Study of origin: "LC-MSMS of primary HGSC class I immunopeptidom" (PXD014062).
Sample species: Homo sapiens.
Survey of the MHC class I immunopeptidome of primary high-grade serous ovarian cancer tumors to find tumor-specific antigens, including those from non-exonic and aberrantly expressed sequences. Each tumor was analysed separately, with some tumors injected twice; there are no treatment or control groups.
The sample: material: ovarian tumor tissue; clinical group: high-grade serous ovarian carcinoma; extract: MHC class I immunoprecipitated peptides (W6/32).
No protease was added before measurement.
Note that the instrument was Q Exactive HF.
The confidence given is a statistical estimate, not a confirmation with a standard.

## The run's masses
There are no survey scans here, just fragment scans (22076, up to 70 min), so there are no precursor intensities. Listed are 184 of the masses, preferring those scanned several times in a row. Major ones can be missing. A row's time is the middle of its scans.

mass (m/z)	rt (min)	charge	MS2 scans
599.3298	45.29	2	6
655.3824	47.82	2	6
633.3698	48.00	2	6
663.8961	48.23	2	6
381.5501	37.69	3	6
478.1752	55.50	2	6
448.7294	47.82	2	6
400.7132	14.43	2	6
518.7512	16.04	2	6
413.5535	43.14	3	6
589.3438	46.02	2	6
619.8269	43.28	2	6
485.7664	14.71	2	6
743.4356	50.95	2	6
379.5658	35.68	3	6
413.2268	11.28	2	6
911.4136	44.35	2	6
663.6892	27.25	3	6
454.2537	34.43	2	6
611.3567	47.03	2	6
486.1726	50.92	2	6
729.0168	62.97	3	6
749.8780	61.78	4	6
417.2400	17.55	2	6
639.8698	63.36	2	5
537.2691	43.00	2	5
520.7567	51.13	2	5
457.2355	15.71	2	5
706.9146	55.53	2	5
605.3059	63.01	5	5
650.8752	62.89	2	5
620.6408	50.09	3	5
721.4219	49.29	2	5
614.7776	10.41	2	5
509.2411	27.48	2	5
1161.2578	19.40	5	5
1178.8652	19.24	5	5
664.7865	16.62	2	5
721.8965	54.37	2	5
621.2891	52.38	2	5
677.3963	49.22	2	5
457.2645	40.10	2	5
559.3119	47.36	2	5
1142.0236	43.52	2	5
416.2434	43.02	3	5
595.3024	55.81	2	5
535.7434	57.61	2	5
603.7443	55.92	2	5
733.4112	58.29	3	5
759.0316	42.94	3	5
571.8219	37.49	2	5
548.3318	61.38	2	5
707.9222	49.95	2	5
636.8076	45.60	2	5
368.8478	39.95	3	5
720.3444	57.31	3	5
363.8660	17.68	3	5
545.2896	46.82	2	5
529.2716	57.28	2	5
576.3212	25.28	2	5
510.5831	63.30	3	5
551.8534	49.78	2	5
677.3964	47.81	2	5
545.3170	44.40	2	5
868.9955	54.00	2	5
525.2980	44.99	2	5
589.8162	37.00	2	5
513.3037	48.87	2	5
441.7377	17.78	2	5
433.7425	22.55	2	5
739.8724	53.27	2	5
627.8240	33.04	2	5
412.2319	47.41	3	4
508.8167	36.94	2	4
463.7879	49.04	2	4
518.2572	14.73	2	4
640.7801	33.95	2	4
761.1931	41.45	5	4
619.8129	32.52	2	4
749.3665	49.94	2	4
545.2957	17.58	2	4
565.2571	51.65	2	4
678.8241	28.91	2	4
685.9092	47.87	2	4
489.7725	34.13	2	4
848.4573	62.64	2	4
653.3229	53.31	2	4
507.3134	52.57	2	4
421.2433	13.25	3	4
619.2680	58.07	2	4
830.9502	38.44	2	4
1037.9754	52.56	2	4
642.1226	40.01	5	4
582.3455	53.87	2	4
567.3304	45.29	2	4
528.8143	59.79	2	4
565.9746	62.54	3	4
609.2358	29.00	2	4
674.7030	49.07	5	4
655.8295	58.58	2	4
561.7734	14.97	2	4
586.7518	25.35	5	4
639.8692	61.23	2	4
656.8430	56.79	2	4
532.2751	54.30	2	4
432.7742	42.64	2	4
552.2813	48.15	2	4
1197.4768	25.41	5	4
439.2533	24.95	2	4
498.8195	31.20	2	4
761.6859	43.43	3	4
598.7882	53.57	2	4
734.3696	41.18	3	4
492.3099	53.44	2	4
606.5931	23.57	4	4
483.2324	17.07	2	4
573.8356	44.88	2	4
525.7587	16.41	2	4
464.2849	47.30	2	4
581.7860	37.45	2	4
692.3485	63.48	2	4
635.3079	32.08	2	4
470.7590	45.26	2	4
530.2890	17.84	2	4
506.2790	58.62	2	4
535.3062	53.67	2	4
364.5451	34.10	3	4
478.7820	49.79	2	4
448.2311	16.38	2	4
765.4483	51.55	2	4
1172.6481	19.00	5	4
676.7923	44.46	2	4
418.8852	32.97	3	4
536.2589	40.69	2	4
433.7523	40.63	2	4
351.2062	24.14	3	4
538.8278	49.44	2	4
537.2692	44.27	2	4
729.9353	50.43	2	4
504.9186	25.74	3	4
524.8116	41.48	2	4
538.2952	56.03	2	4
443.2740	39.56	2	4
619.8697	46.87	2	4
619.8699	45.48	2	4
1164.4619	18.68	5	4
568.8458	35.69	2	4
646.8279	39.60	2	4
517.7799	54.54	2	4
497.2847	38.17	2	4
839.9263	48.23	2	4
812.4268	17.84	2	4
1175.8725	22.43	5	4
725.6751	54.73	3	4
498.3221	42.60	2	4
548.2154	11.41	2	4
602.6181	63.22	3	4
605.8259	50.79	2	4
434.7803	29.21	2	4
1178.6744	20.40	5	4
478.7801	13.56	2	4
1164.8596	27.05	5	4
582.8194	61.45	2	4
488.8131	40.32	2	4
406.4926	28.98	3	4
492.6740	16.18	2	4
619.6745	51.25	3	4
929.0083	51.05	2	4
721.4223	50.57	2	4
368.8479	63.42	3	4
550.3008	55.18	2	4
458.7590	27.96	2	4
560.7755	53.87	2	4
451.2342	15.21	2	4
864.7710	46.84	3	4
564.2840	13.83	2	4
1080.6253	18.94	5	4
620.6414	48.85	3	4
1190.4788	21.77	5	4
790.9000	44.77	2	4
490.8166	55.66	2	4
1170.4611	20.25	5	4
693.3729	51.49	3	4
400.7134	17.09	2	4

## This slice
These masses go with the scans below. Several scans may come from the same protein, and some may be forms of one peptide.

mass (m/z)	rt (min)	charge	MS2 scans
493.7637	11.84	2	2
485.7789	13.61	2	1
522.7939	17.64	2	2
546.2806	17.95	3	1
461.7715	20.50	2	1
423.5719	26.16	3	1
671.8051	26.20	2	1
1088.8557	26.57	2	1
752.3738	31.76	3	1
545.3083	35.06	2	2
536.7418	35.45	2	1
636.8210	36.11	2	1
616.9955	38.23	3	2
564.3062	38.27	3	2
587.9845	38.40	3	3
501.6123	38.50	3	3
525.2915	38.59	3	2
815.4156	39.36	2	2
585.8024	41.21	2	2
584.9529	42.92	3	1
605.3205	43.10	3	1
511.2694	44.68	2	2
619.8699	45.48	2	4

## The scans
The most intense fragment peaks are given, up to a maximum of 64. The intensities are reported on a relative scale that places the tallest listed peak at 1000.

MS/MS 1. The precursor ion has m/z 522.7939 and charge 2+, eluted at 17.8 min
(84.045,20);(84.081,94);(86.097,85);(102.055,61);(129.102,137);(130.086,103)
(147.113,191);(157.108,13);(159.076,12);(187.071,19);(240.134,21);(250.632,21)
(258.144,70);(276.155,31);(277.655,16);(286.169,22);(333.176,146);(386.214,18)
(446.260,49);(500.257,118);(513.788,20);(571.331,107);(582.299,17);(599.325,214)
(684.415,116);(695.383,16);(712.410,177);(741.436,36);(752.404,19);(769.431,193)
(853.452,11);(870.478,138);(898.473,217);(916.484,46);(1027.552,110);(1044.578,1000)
Peak assignments:
* 1044.578 = precursor
* 898.473 = b8
* 599.325 = b5
* 769.431 = b7
* 147.113 = y1
* 712.410 = b6
* 333.176 = y3
* 870.478 = a8
* 129.102 = y1-H2O
* 500.257 = b4
* 684.415 = a6
* 571.331 = a5
* 130.086 = y1-NH3
* 84.081 = imm. K-NH3
* 86.097 = imm. L/I
* 258.144 = y2-H2O
* 102.055 = imm. E
* 446.260 = y4
* 741.436 = a7
* 276.155 = y2
* 250.632 = b4 2+
* 84.045 = imm. E-H2O
* 513.788 = precursor-H2O 2+
* 752.404 = b7-NH3
* 187.071 = internal GE
* 386.214 = b3
* 582.299 = b5-NH3
* 695.383 = b6-NH3
* 159.076 = internal GE-CO
Peptide call: RTQNVLGEK [near certain, 99%]

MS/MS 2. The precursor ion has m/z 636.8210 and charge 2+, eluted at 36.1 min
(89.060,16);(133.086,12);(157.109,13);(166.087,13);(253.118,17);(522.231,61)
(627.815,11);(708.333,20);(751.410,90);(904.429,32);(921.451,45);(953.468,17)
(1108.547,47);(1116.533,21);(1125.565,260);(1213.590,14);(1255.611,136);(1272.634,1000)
Peak assignments:
* 1272.634 = precursor
* 751.410 = y7
* 522.231 = b4
* 921.451 = b8
* 904.429 = b8-NH3
* 1116.533 = y10
* 708.333 = b6
* 253.118 = y2
* 953.468 = y9
* 166.087 = y1
* 627.815 = precursor-H2O 2+
Peptide call: RYSDSVGRVSF [near certain, 99%]

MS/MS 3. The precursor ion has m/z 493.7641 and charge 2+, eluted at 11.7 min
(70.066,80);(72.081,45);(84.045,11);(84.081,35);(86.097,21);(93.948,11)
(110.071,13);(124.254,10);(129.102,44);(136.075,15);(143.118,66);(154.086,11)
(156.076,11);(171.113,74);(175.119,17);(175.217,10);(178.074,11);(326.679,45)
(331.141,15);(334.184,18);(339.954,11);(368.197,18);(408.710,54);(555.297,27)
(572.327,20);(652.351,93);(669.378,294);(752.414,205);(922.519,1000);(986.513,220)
Peak assignments:
* 669.378 = y6
* 986.513 = precursor
* 752.414 = y7-CH4SO
* 652.351 = y6-NH3
* 70.066 = imm. P
* 171.113 = b2
* 143.118 = a2
* 408.710 = y7 2+
* 72.081 = imm. V
* 326.679 = y6-NH3 2+
* 555.297 = y5-NH3
* 572.327 = y5
* 175.119 = y1
Peptide call: AVM(ox)PPGRSR [near certain, 99%]

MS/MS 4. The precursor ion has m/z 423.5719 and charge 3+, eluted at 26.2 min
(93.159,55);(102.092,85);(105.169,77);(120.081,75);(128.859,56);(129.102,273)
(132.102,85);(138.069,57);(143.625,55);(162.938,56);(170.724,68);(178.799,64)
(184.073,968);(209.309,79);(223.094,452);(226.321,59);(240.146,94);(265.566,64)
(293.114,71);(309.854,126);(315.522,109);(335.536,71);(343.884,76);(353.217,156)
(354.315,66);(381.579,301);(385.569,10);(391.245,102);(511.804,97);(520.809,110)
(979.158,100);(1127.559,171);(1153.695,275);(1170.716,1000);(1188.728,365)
Peak assignments: none made
Peptide call: unknown

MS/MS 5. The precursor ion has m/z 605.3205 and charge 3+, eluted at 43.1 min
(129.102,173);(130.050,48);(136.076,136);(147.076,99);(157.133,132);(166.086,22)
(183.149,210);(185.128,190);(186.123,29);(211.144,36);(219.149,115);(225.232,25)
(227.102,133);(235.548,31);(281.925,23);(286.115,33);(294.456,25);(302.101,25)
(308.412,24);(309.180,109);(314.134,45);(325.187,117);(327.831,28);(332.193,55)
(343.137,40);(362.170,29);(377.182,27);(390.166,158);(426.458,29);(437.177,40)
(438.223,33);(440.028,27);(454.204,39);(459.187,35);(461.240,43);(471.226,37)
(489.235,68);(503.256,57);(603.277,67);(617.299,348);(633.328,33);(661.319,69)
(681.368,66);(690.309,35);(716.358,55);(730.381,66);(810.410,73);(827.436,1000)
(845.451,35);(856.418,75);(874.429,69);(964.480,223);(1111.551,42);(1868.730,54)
Peak assignments:
* 827.436 = y8
* 617.299 = y6
* 183.149 = internal LP-CO
* 185.128 = b2
* 390.166 = internal PEY
* 136.076 = imm. Y
* 227.102 = internal PE
* 157.133 = a2
* 325.187 = internal NLP
* 147.076 = y1
* 856.418 = b8-H2O
* 810.410 = y8-NH3
* 661.319 = b6
* 874.429 = b8
* 489.235 = internal PEYV
* 603.277 = internal PEYVN
* 730.381 = y7
* 503.256 = y5
* 332.193 = y3
* 716.358 = internal PEYVNL
* 130.050 = y1-NH3
* 314.134 = internal SPE
* 343.137 = internal NGNG
* 211.144 = internal LP
* 286.115 = internal NGN
* 186.123 = internal GK
* 377.182 = internal YVN
Peptide call: LASPEYVNLPINGNGKQ [near certain, 99%]

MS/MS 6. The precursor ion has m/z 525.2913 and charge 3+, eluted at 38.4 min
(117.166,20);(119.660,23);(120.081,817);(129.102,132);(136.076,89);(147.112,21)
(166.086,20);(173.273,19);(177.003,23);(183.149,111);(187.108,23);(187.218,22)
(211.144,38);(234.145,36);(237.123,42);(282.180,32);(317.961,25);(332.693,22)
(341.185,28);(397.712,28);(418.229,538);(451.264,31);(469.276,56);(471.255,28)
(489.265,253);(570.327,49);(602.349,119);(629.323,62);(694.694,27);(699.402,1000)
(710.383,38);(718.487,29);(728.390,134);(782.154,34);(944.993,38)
Peak assignments:
* 699.402 = y7
* 120.081 = imm. F
* 418.229 = y4
* 489.265 = y5
* 728.390 = b8
* 129.102 = y1-H2O
* 602.349 = y6
* 183.149 = internal PL-CO
* 629.323 = b7
* 710.383 = b8-H2O
* 211.144 = internal PL
* 234.145 = y2
* 282.180 = internal PLA
* 471.255 = y5-H2O
* 187.108 = internal SV
* 147.112 = y1
Peptide call: ASTKGPSVFPLAPSSK [near certain, 99%]

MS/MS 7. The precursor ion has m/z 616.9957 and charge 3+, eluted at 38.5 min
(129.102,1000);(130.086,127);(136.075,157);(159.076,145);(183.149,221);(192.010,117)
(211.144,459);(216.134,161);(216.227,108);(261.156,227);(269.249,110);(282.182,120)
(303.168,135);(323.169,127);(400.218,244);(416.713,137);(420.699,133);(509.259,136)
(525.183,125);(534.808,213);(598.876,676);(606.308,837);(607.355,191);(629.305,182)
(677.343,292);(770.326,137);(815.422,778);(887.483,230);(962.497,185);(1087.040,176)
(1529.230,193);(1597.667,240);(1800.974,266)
Peak assignments:
* 606.308 = y6
* 815.422 = b9
* 677.343 = y7
* 400.218 = internal PSSK
* 887.483 = y9
* 962.497 = b10
* 159.076 = b2
* 509.259 = y5
* 303.168 = internal SSK
* 282.182 = internal PLA
Peptide call: SASTKGPSVFPLAPSSKST [very likely, 90%]

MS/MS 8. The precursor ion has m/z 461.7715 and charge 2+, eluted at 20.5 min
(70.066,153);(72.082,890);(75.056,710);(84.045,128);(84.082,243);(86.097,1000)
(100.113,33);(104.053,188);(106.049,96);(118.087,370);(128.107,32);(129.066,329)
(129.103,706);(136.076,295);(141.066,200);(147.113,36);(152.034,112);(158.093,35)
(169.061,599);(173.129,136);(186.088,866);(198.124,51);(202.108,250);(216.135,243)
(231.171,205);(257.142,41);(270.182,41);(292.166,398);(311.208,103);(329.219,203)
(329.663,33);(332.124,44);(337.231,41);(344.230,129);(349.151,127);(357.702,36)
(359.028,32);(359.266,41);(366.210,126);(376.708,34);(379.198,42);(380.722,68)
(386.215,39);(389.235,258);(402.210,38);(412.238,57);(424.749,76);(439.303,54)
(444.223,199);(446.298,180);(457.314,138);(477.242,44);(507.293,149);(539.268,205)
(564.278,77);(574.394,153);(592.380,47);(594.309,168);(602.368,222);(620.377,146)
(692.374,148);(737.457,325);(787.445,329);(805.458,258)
Peak assignments:
* 86.097 = imm. L/I
* 72.082 = imm. V
* 186.088 = b2
* 169.061 = b2-NH3
* 292.166 = internal YK
* 118.087 = y1
* 787.445 = b7-H2O
* 737.457 = y6
* 136.076 = imm. Y
* 805.458 = b7
* 84.082 = imm. K-NH3
* 216.135 = internal KS
* 231.171 = y2
* 329.219 = internal SKL
* 446.298 = y4
* 574.394 = y5
* 507.293 = internal YKSK
* 692.374 = b6
* 457.314 = internal KSKL
* 344.230 = internal KSK
* 84.045 = imm. Q-NH3
* 349.151 = b3
* 311.208 = internal SKL-H2O
* 564.278 = b5
* 424.749 = y7-NH3 2+
* 198.124 = internal KS-H2O
* 332.124 = b3-NH3
* 477.242 = b4
* 379.198 = internal YKS
* 359.266 = y3
* 158.093 = a2
Peptide call: GQYKSKLV [near certain, 99%]

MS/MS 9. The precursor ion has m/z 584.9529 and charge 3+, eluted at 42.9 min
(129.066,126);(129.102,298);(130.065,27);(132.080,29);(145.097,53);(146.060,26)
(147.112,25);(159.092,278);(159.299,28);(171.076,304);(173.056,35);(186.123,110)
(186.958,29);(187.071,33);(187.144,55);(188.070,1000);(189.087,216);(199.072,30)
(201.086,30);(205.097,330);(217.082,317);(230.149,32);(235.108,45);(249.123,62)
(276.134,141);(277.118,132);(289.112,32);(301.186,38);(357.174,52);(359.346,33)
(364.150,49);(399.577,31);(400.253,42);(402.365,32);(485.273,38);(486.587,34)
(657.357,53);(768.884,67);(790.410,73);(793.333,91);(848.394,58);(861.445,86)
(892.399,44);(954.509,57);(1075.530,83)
Peak assignments:
* 205.097 = y1
* 217.082 = b2
* 159.092 = imm. W
* 189.087 = a2
* 276.134 = y2
* 793.333 = b7
* 861.445 = y8
* 1075.530 = y10
* 790.410 = y7
* 768.884 = y14 2+
* 357.174 = internal VGEA
* 364.150 = b3
* 892.399 = b8
* 400.253 = internal VATK
* 301.186 = internal ATK
* 199.072 = b2-H2O
Peptide call: TDFEGKDVATKVGEAW [near certain, 99%]

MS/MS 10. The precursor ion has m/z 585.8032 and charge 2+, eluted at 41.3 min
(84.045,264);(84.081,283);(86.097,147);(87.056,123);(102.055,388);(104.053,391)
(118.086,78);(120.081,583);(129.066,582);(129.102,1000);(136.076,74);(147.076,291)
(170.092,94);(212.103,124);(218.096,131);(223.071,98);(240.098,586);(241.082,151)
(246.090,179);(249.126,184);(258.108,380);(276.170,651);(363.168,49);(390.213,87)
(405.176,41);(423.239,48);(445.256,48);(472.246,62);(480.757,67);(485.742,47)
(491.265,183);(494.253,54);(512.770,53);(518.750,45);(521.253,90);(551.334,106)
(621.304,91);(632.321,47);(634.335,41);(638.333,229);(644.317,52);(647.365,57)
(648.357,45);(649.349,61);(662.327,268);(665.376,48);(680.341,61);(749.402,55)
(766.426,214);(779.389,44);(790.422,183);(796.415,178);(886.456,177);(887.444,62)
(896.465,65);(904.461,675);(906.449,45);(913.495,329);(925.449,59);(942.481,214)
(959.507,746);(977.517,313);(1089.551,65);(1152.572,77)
Peak assignments:
* 904.461 = b7-H2O
* 276.170 = internal FK
* 240.098 = b2-H2O
* 120.081 = imm. F
* 104.053 = imm. M
* 102.055 = a1
* 258.108 = b2
* 913.495 = y7
* 84.081 = imm. K-NH3
* 662.327 = b5-H2O
* 84.045 = imm. E-H2O
* 638.333 = y5
* 766.426 = y6
* 249.126 = y2
* 790.422 = b6-H2O
* 491.265 = y4
* 246.090 = internal NM
* 241.082 = b2-NH3
* 218.096 = internal NM-CO
* 87.056 = imm. N
* 551.334 = internal FKFK
* 621.304 = y5-NH3
* 521.253 = internal FKNM
* 390.213 = internal FKN
* 118.086 = y1
* 896.465 = y7-NH3
* 680.341 = b5
* 749.402 = y6-NH3
* 512.770 = y8-NH3 2+
* 363.168 = y3
* 423.239 = internal FKF
* 518.750 = b8-NH3 2+
* 405.176 = b3
Peptide call: EQFKFKNMV [near certain, 99%]

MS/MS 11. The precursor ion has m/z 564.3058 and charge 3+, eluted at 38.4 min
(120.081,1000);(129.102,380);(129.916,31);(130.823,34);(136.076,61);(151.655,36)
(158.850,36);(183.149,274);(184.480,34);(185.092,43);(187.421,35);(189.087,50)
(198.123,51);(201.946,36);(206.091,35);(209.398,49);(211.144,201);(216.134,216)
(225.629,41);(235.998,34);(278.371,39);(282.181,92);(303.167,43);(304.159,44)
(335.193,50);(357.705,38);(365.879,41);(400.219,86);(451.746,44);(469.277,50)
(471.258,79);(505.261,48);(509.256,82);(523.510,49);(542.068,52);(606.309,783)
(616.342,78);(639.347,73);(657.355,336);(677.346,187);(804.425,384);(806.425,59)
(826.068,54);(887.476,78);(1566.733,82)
Against scan 7, this peptide measures about 158.07 Da lighter. The peaks in common include scan 7's y5, y6, y7 and y9. Shifted by that mass: scan 7's b9 to 657.355 (b7 here), b10 to 804.425 (b8 here).
Peak assignments:
* 120.081 = imm. F
* 606.309 = y6
* 804.425 = b8
* 657.355 = b7
* 183.149 = internal PL-CO
* 216.134 = internal SK
* 211.144 = internal PL
* 677.346 = y7
* 282.181 = internal PLA
* 400.219 = internal PSSK
* 509.256 = y5
* 471.258 = b5
* 887.476 = y9
* 639.347 = b7-H2O
* 198.123 = internal SK-H2O
* 335.193 = y3
* 189.087 = b2
* 185.092 = internal PS
* 303.167 = internal SSK
Peptide call: STKGPSVFPLAPSSKST [near certain, 99%]

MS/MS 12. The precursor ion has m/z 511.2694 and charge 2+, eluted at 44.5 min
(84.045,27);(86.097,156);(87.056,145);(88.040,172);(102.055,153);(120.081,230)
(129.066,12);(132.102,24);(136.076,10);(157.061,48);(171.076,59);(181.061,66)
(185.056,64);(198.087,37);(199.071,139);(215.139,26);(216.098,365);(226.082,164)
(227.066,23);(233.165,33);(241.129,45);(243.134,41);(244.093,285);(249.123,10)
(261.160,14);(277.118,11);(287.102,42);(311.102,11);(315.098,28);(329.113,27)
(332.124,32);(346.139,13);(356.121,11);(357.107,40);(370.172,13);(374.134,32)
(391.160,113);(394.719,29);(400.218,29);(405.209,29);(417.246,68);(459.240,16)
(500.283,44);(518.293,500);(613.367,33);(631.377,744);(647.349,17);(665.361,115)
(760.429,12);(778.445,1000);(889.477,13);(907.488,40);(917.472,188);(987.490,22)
Peak assignments:
* 778.445 = y6
* 631.377 = y5
* 518.293 = y4
* 216.098 = a2
* 244.093 = b2
* 120.081 = imm. F
* 226.082 = b2-H2O
* 86.097 = imm. L/I
* 102.055 = imm. E
* 87.056 = a1
* 391.160 = b3
* 417.246 = y3
* 500.283 = y4-H2O
* 243.134 = y2-H2O
* 907.488 = y7
* 233.165 = internal FL-CO
* 613.367 = y5-H2O
* 374.134 = b3-NH3
* 400.218 = y3-NH3
* 84.045 = imm. E-H2O
* 215.139 = internal LT
* 132.102 = y1
* 227.066 = b2-NH3
* 261.160 = internal FL
* 889.477 = y7-H2O
* 760.429 = y6-H2O
* 277.118 = internal EF
* 249.123 = internal EF-CO
Peptide call: NEFLTREL [very likely, 95%]

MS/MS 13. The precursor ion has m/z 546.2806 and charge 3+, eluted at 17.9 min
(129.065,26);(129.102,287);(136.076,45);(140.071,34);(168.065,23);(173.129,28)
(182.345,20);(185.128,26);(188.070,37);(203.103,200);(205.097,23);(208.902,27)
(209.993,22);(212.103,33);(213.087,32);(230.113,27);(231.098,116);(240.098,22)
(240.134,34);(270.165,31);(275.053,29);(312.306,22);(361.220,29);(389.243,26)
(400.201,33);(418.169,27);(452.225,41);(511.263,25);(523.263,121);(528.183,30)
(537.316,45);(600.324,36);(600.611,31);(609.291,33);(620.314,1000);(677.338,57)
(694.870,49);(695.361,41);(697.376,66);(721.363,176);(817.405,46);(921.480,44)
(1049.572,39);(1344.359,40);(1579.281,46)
Peak assignments:
* 620.314 = y5
* 203.103 = a2
* 721.363 = y6
* 523.263 = y4
* 231.098 = b2
* 694.870 = y12-H2O 2+
* 817.405 = b7
* 136.076 = imm. Y
* 921.480 = y8
* 695.361 = y12-NH3 2+
* 452.225 = y3
* 1049.572 = y9
* 212.103 = internal QT-H2O
* 400.201 = b7-H2O 2+
* 213.087 = b2-H2O
* 230.113 = internal QT
Peptide call: TEQTQKTVTPAYNR [near certain, 99%]

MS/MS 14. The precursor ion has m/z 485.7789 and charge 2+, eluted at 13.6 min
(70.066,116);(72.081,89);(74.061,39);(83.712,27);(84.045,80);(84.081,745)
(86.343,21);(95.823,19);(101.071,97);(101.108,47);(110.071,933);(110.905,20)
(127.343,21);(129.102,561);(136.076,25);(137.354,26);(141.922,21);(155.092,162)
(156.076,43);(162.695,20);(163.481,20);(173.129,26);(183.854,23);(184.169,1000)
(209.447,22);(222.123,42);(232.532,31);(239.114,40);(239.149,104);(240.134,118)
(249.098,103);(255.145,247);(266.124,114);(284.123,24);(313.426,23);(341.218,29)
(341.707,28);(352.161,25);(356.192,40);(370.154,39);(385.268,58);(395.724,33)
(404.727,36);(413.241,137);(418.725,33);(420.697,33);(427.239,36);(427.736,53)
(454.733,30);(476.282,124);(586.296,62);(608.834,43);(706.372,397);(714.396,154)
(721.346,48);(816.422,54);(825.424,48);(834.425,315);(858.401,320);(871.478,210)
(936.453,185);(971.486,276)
Peak assignments:
* 110.071 = imm. H
* 84.081 = imm. K-NH3
* 255.145 = y2
* 714.396 = y6
* 240.134 = b2-NH3
* 239.149 = b2-H2O
* 101.071 = imm. Q
* 72.081 = imm. V
* 84.045 = imm. Q-NH3
* 586.296 = y5
* 825.424 = y7-NH3
* 101.108 = a1
* 356.192 = y3
* 74.061 = imm. T
* 370.154 = internal MTH
* 427.239 = b7 2+
* 418.725 = b7-NH3 2+
Peptide call: KQKVMTHV [near certain, 99%]

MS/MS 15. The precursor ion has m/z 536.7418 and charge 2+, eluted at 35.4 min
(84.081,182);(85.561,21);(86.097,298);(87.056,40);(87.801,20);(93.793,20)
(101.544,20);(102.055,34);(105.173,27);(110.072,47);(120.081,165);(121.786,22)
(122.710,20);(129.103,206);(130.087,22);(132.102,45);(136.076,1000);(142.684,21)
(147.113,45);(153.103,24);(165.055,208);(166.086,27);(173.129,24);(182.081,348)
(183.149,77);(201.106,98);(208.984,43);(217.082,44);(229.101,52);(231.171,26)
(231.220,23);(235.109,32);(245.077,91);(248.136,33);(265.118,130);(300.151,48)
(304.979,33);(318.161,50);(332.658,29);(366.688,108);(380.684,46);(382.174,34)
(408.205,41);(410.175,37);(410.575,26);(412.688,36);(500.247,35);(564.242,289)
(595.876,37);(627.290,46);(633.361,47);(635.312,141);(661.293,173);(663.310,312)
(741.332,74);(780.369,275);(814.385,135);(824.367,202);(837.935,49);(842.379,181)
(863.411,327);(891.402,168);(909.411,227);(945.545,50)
Peak assignments:
* 136.076 = imm. Y
* 182.081 = y1
* 863.411 = a7
* 663.310 = b5
* 564.242 = b4
* 780.369 = y6
* 909.411 = y7
* 891.402 = b7
* 635.312 = a5
* 265.118 = a2
* 201.106 = internal PM-CO
* 245.077 = internal ED
* 229.101 = internal PM
* 380.684 = b6 2+
* 217.082 = internal ED-CO
* 410.175 = y3
* 500.247 = internal EDRV
* 102.055 = imm. E
* 382.174 = y6-NH3 2+
Peptide call: YEDRVPMY [near certain, 99%]

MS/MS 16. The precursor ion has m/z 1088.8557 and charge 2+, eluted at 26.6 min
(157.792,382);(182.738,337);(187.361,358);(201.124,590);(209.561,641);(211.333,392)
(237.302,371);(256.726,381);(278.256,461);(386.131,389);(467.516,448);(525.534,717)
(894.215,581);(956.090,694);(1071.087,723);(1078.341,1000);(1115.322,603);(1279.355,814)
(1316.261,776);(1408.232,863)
Peak assignments: none made
Peptide call: unassigned

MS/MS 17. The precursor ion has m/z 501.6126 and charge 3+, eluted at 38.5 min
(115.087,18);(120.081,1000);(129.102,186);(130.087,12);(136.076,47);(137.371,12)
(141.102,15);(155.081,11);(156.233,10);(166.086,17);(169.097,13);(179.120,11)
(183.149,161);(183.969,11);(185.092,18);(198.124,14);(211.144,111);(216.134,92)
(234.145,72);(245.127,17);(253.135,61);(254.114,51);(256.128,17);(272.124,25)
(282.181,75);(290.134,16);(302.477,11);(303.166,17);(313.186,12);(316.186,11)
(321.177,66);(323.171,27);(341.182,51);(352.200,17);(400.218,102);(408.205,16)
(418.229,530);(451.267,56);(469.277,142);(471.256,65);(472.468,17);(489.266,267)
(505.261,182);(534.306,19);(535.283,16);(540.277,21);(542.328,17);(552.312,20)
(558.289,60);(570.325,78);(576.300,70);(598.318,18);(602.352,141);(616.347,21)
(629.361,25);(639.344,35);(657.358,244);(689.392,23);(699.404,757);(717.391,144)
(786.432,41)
Relative to scan 6, this peptide measures about 71.04 Da lighter. Recurring here: scan 6's y2, y4, y5, y6 and y7. Shifted by that mass: that scan's b7 to 558.289 (b6 here), b8 to 657.358 (b7 here).
Peak assignments:
* 120.081 = imm. F
* 699.404 = y7
* 418.229 = y4
* 489.266 = y5
* 657.358 = b7
* 129.102 = y1-H2O
* 183.149 = internal PL-CO
* 602.352 = y6
* 211.144 = internal PL
* 400.218 = y4-H2O
* 216.134 = y2-H2O
* 282.181 = internal PLA
* 234.145 = y2
* 321.177 = y3
* 471.256 = b5
* 558.289 = b6
* 341.182 = internal GPSV
* 254.114 = internal PSS-H2O
* 639.344 = b7-H2O
* 272.124 = internal PSS
* 629.361 = a7
* 540.277 = b6-H2O
* 185.092 = internal PS
* 303.166 = y3-H2O
* 245.127 = internal FP
* 256.128 = internal APS
* 141.102 = internal AP-CO
* 169.097 = internal AP
* 130.087 = y1-NH3
* 155.081 = internal GP
Peptide call: STKGPSVFPLAPSSK [very likely, 90%]

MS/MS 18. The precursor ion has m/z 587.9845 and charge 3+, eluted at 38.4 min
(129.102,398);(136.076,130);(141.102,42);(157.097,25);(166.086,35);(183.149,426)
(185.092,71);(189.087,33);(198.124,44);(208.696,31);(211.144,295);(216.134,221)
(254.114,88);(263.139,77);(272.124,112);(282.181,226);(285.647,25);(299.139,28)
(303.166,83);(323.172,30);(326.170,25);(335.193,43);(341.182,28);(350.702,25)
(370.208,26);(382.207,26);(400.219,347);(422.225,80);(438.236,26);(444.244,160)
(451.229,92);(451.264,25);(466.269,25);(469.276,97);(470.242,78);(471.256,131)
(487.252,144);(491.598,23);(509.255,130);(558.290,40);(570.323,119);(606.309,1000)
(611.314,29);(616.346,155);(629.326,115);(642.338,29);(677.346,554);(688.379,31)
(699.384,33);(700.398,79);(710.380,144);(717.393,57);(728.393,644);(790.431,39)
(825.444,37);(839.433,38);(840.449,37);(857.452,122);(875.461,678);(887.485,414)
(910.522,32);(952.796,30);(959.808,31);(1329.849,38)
Compared with scan 11, the neutral mass is about 71.04 Da heavier. Recurring here: scan 11's y3, y5, y6, y7 and y9. Shifted by that mass: scan 11's b7 to 728.393 (b8 here), b8 to 875.461 (b9 here).
Peak assignments:
* 606.309 = y6
* 875.461 = b9
* 728.393 = b8
* 677.346 = y7
* 183.149 = internal PL-CO
* 887.485 = y9
* 400.219 = internal PSSK
* 211.144 = internal PL
* 282.181 = internal PLA
* 216.134 = internal SK
* 444.244 = y9 2+
* 487.252 = internal PSSKS
* 710.380 = b8-H2O
* 509.255 = y5
* 857.452 = b9-H2O
* 629.326 = b7
* 272.124 = internal PSS
* 254.114 = internal PSS-H2O
* 303.166 = internal SSK
* 422.225 = y4
* 700.398 = a8
* 263.139 = b6-NH3 2+
* 185.092 = internal PS
* 198.124 = internal SK-H2O
* 335.193 = y3
* 790.431 = y8
* 189.087 = y2-H2O
* 611.314 = b7-H2O
* 341.182 = internal GPSV
* 370.208 = b4-H2O
* 438.236 = b9 2+
* 466.269 = internal PLAPS
* 157.097 = internal PS-CO
Peptide call: ASTKGPSVFPLAPSSKST [near certain, 99%]

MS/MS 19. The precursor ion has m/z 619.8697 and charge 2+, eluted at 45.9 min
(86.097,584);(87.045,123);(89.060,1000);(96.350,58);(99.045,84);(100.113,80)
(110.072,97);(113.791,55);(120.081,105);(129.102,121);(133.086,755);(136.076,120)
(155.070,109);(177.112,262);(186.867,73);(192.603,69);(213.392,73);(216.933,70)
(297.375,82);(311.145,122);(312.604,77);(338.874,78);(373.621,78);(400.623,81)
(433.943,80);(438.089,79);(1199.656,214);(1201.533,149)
Peak assignments: none made
Peptide call: none found

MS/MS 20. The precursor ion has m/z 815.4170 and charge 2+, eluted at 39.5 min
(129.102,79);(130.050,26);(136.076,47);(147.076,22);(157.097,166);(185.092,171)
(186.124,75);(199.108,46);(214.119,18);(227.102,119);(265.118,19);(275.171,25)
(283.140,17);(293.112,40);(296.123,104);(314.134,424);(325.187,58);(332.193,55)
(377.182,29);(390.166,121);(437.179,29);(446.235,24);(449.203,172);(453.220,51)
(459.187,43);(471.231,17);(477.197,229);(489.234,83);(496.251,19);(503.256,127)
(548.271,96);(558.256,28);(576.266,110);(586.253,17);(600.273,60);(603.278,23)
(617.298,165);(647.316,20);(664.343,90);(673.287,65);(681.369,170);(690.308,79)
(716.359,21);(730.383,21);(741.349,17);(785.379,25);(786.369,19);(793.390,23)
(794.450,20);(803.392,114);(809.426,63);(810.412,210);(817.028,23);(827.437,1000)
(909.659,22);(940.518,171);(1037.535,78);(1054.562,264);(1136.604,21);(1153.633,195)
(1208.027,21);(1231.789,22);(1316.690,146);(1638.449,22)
Relative to scan 5, the neutral mass is about 184.12 Da lighter. Recurring here: that scan's y1, y3, y5, y6, y7 and y8. Moved by the same mass: scan 5's b6 to 477.197 (b4 here), b8 to 690.308 (b6 here).
Peak assignments:
* 827.437 = y8
* 314.134 = b3
* 1054.562 = y10
* 477.197 = b4
* 810.412 = y8-NH3
* 1153.633 = y11
* 449.203 = a4
* 185.092 = b2
* 940.518 = y9
* 157.097 = a2
* 617.298 = y6
* 1316.690 = y12
* 503.256 = y5
* 390.166 = internal PEY
* 227.102 = internal PE
* 803.392 = b7
* 576.266 = b5
* 296.123 = b3-H2O
* 548.271 = a5
* 489.234 = internal PEYV
* 690.308 = b6
* 1037.535 = y10-NH3
* 186.124 = internal GK
* 673.287 = b6-NH3
* 600.273 = y6-NH3
* 325.187 = internal NLP
* 332.193 = y3
* 136.076 = imm. Y
* 199.108 = internal PE-CO
* 459.187 = b4-H2O
* 293.112 = internal EY
* 377.182 = internal YVN
* 558.256 = b5-H2O
* 130.050 = y1-NH3
* 275.171 = y2
* 785.379 = b7-H2O
* 446.235 = y4
* 603.278 = internal PEYVN
* 147.076 = y1
* 716.359 = internal PEYVNL
* 730.383 = y7
* 1136.604 = y11-NH3
* 265.118 = internal EY-CO
* 786.369 = b7-NH3
* 496.251 = internal PINGN
* 214.119 = internal VN
Peptide call: SPEYVNLPINGNGKQ [near certain, 99%]

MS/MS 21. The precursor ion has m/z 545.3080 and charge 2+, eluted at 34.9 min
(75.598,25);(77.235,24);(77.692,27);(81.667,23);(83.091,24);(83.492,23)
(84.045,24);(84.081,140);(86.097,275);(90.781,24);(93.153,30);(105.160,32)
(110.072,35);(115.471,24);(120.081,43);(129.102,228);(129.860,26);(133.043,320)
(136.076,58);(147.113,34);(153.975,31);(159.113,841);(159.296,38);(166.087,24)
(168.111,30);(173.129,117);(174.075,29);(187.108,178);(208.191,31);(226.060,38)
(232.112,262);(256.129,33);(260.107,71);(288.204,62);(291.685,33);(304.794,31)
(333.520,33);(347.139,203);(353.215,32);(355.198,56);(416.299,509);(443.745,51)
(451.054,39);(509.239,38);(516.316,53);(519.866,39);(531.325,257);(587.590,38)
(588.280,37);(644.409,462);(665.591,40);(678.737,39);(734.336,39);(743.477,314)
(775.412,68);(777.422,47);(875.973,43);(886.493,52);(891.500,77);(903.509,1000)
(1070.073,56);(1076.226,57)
Peak assignments:
* 416.299 = y3
* 644.409 = y5
* 743.477 = y6
* 86.097 = imm. L/I
* 531.325 = y4
* 129.102 = y1-H2O
* 347.139 = b4
* 84.081 = imm. K-NH3
* 147.113 = y1
Peptide call: GSVCVLDLRK [very likely, 95%]

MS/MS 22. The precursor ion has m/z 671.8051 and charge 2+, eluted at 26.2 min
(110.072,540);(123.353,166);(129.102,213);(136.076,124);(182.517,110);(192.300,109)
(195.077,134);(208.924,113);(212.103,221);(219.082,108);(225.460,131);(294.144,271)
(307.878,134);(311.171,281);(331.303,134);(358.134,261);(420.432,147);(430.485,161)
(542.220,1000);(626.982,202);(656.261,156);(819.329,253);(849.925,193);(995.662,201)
Peak assignments:
* 542.220 = y5
* 110.072 = imm. H
* 311.171 = b3
* 294.144 = b3-NH3
* 358.134 = y3
* 819.329 = y7
* 212.103 = b2
* 656.261 = y6
* 195.077 = b2-NH3
* 136.076 = imm. Y
Peptide call: NPVNVYNPSHSD [near certain, 99%]

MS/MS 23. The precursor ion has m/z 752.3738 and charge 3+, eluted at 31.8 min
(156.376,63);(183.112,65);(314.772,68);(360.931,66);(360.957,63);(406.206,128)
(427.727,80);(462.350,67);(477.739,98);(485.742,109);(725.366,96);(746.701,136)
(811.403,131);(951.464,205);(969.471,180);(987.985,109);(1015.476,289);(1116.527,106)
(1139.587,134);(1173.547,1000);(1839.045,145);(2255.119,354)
Peak assignments:
* 1173.547 = y10
* 1015.476 = y8
* 951.464 = b11-H2O
* 969.471 = b11
* 746.701 = precursor-NH3 3+
* 1139.587 = b13
* 811.403 = b9
* 406.206 = b9 2+
* 987.985 = b20 2+
* 1116.527 = y9
Peptide call: SAPRSTGPGASLGTGYDRKDYV [very likely, 90%]

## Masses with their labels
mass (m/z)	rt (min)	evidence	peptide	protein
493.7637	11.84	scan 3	AVM(ox)PPGRSR	EPS8L1
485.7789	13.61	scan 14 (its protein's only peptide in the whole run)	KQKVMTHV	JUNB (rests on one peptide)
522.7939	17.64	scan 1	RTQNVLGEK	RPS3
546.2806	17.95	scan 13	TEQTQKTVTPAYNR	TJP1
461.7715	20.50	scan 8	GQYKSKLV	USP19
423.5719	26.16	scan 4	no label	-
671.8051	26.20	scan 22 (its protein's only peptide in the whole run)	NPVNVYNPSHSD	SEC16A (rests on one peptide)
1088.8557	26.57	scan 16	no label	-
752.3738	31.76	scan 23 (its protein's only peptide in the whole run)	SAPRSTGPGASLGTGYDRKDYV	CLDN3 (rests on one peptide)
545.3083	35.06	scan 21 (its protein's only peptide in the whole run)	GSVCVLDLRK	TBL1XR1 (or a close relative) (rests on one peptide)
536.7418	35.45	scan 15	YEDRVPMY	TJP1
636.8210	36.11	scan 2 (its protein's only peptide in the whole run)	RYSDSVGRVSF	CAPN13 (rests on one peptide)
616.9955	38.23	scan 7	SASTKGPSVFPLAPSSKST	Immunoglobulin gamma-1 heavy chain (P0DOX5)
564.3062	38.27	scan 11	STKGPSVFPLAPSSKST	Immunoglobulin gamma-1 heavy chain (P0DOX5) (or a close relative)
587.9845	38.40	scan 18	ASTKGPSVFPLAPSSKST	Immunoglobulin gamma-1 heavy chain (P0DOX5) (or a close relative)
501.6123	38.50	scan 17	STKGPSVFPLAPSSK	Immunoglobulin gamma-1 heavy chain (P0DOX5) (or a close relative)
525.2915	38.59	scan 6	ASTKGPSVFPLAPSSK	Immunoglobulin gamma-1 heavy chain (P0DOX5) (or a close relative)
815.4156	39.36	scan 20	SPEYVNLPINGNGKQ	GSTP1
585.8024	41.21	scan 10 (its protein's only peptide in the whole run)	EQFKFKNMV	PSME3IP1 (rests on one peptide)
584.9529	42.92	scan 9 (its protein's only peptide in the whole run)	TDFEGKDVATKVGEAW	ZNF185 (rests on one peptide)
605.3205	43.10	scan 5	LASPEYVNLPINGNGKQ	GSTP1
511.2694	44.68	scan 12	NEFLTREL	RPS3
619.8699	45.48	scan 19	no label	-

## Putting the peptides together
- Scans 1 and 12: 2 peptides of Small ribosomal subunit protein uS3 (RPS3, P23396). These scans cover residues 22-29 and 54-62 of its 243 residues.
- Scans 5 and 20: 2 peptides of Glutathione S-transferase P (GSTP1, P09211). These scans cover residues 194-210 of its 210 residues.
- Scans 6, 7, 11, 17 and 18: 5 peptides of Immunoglobulin gamma-1 heavy chain (P0DOX5). These scans cover residues 119-137 of its 449 residues. 4 of the peptides could also come from a close relative.
- Scans 13 and 15: 2 peptides of Tight junction protein 1 (TJP1, Q07157). These scans cover residues 1080-1087 and 1513-1526 of its 1748 residues.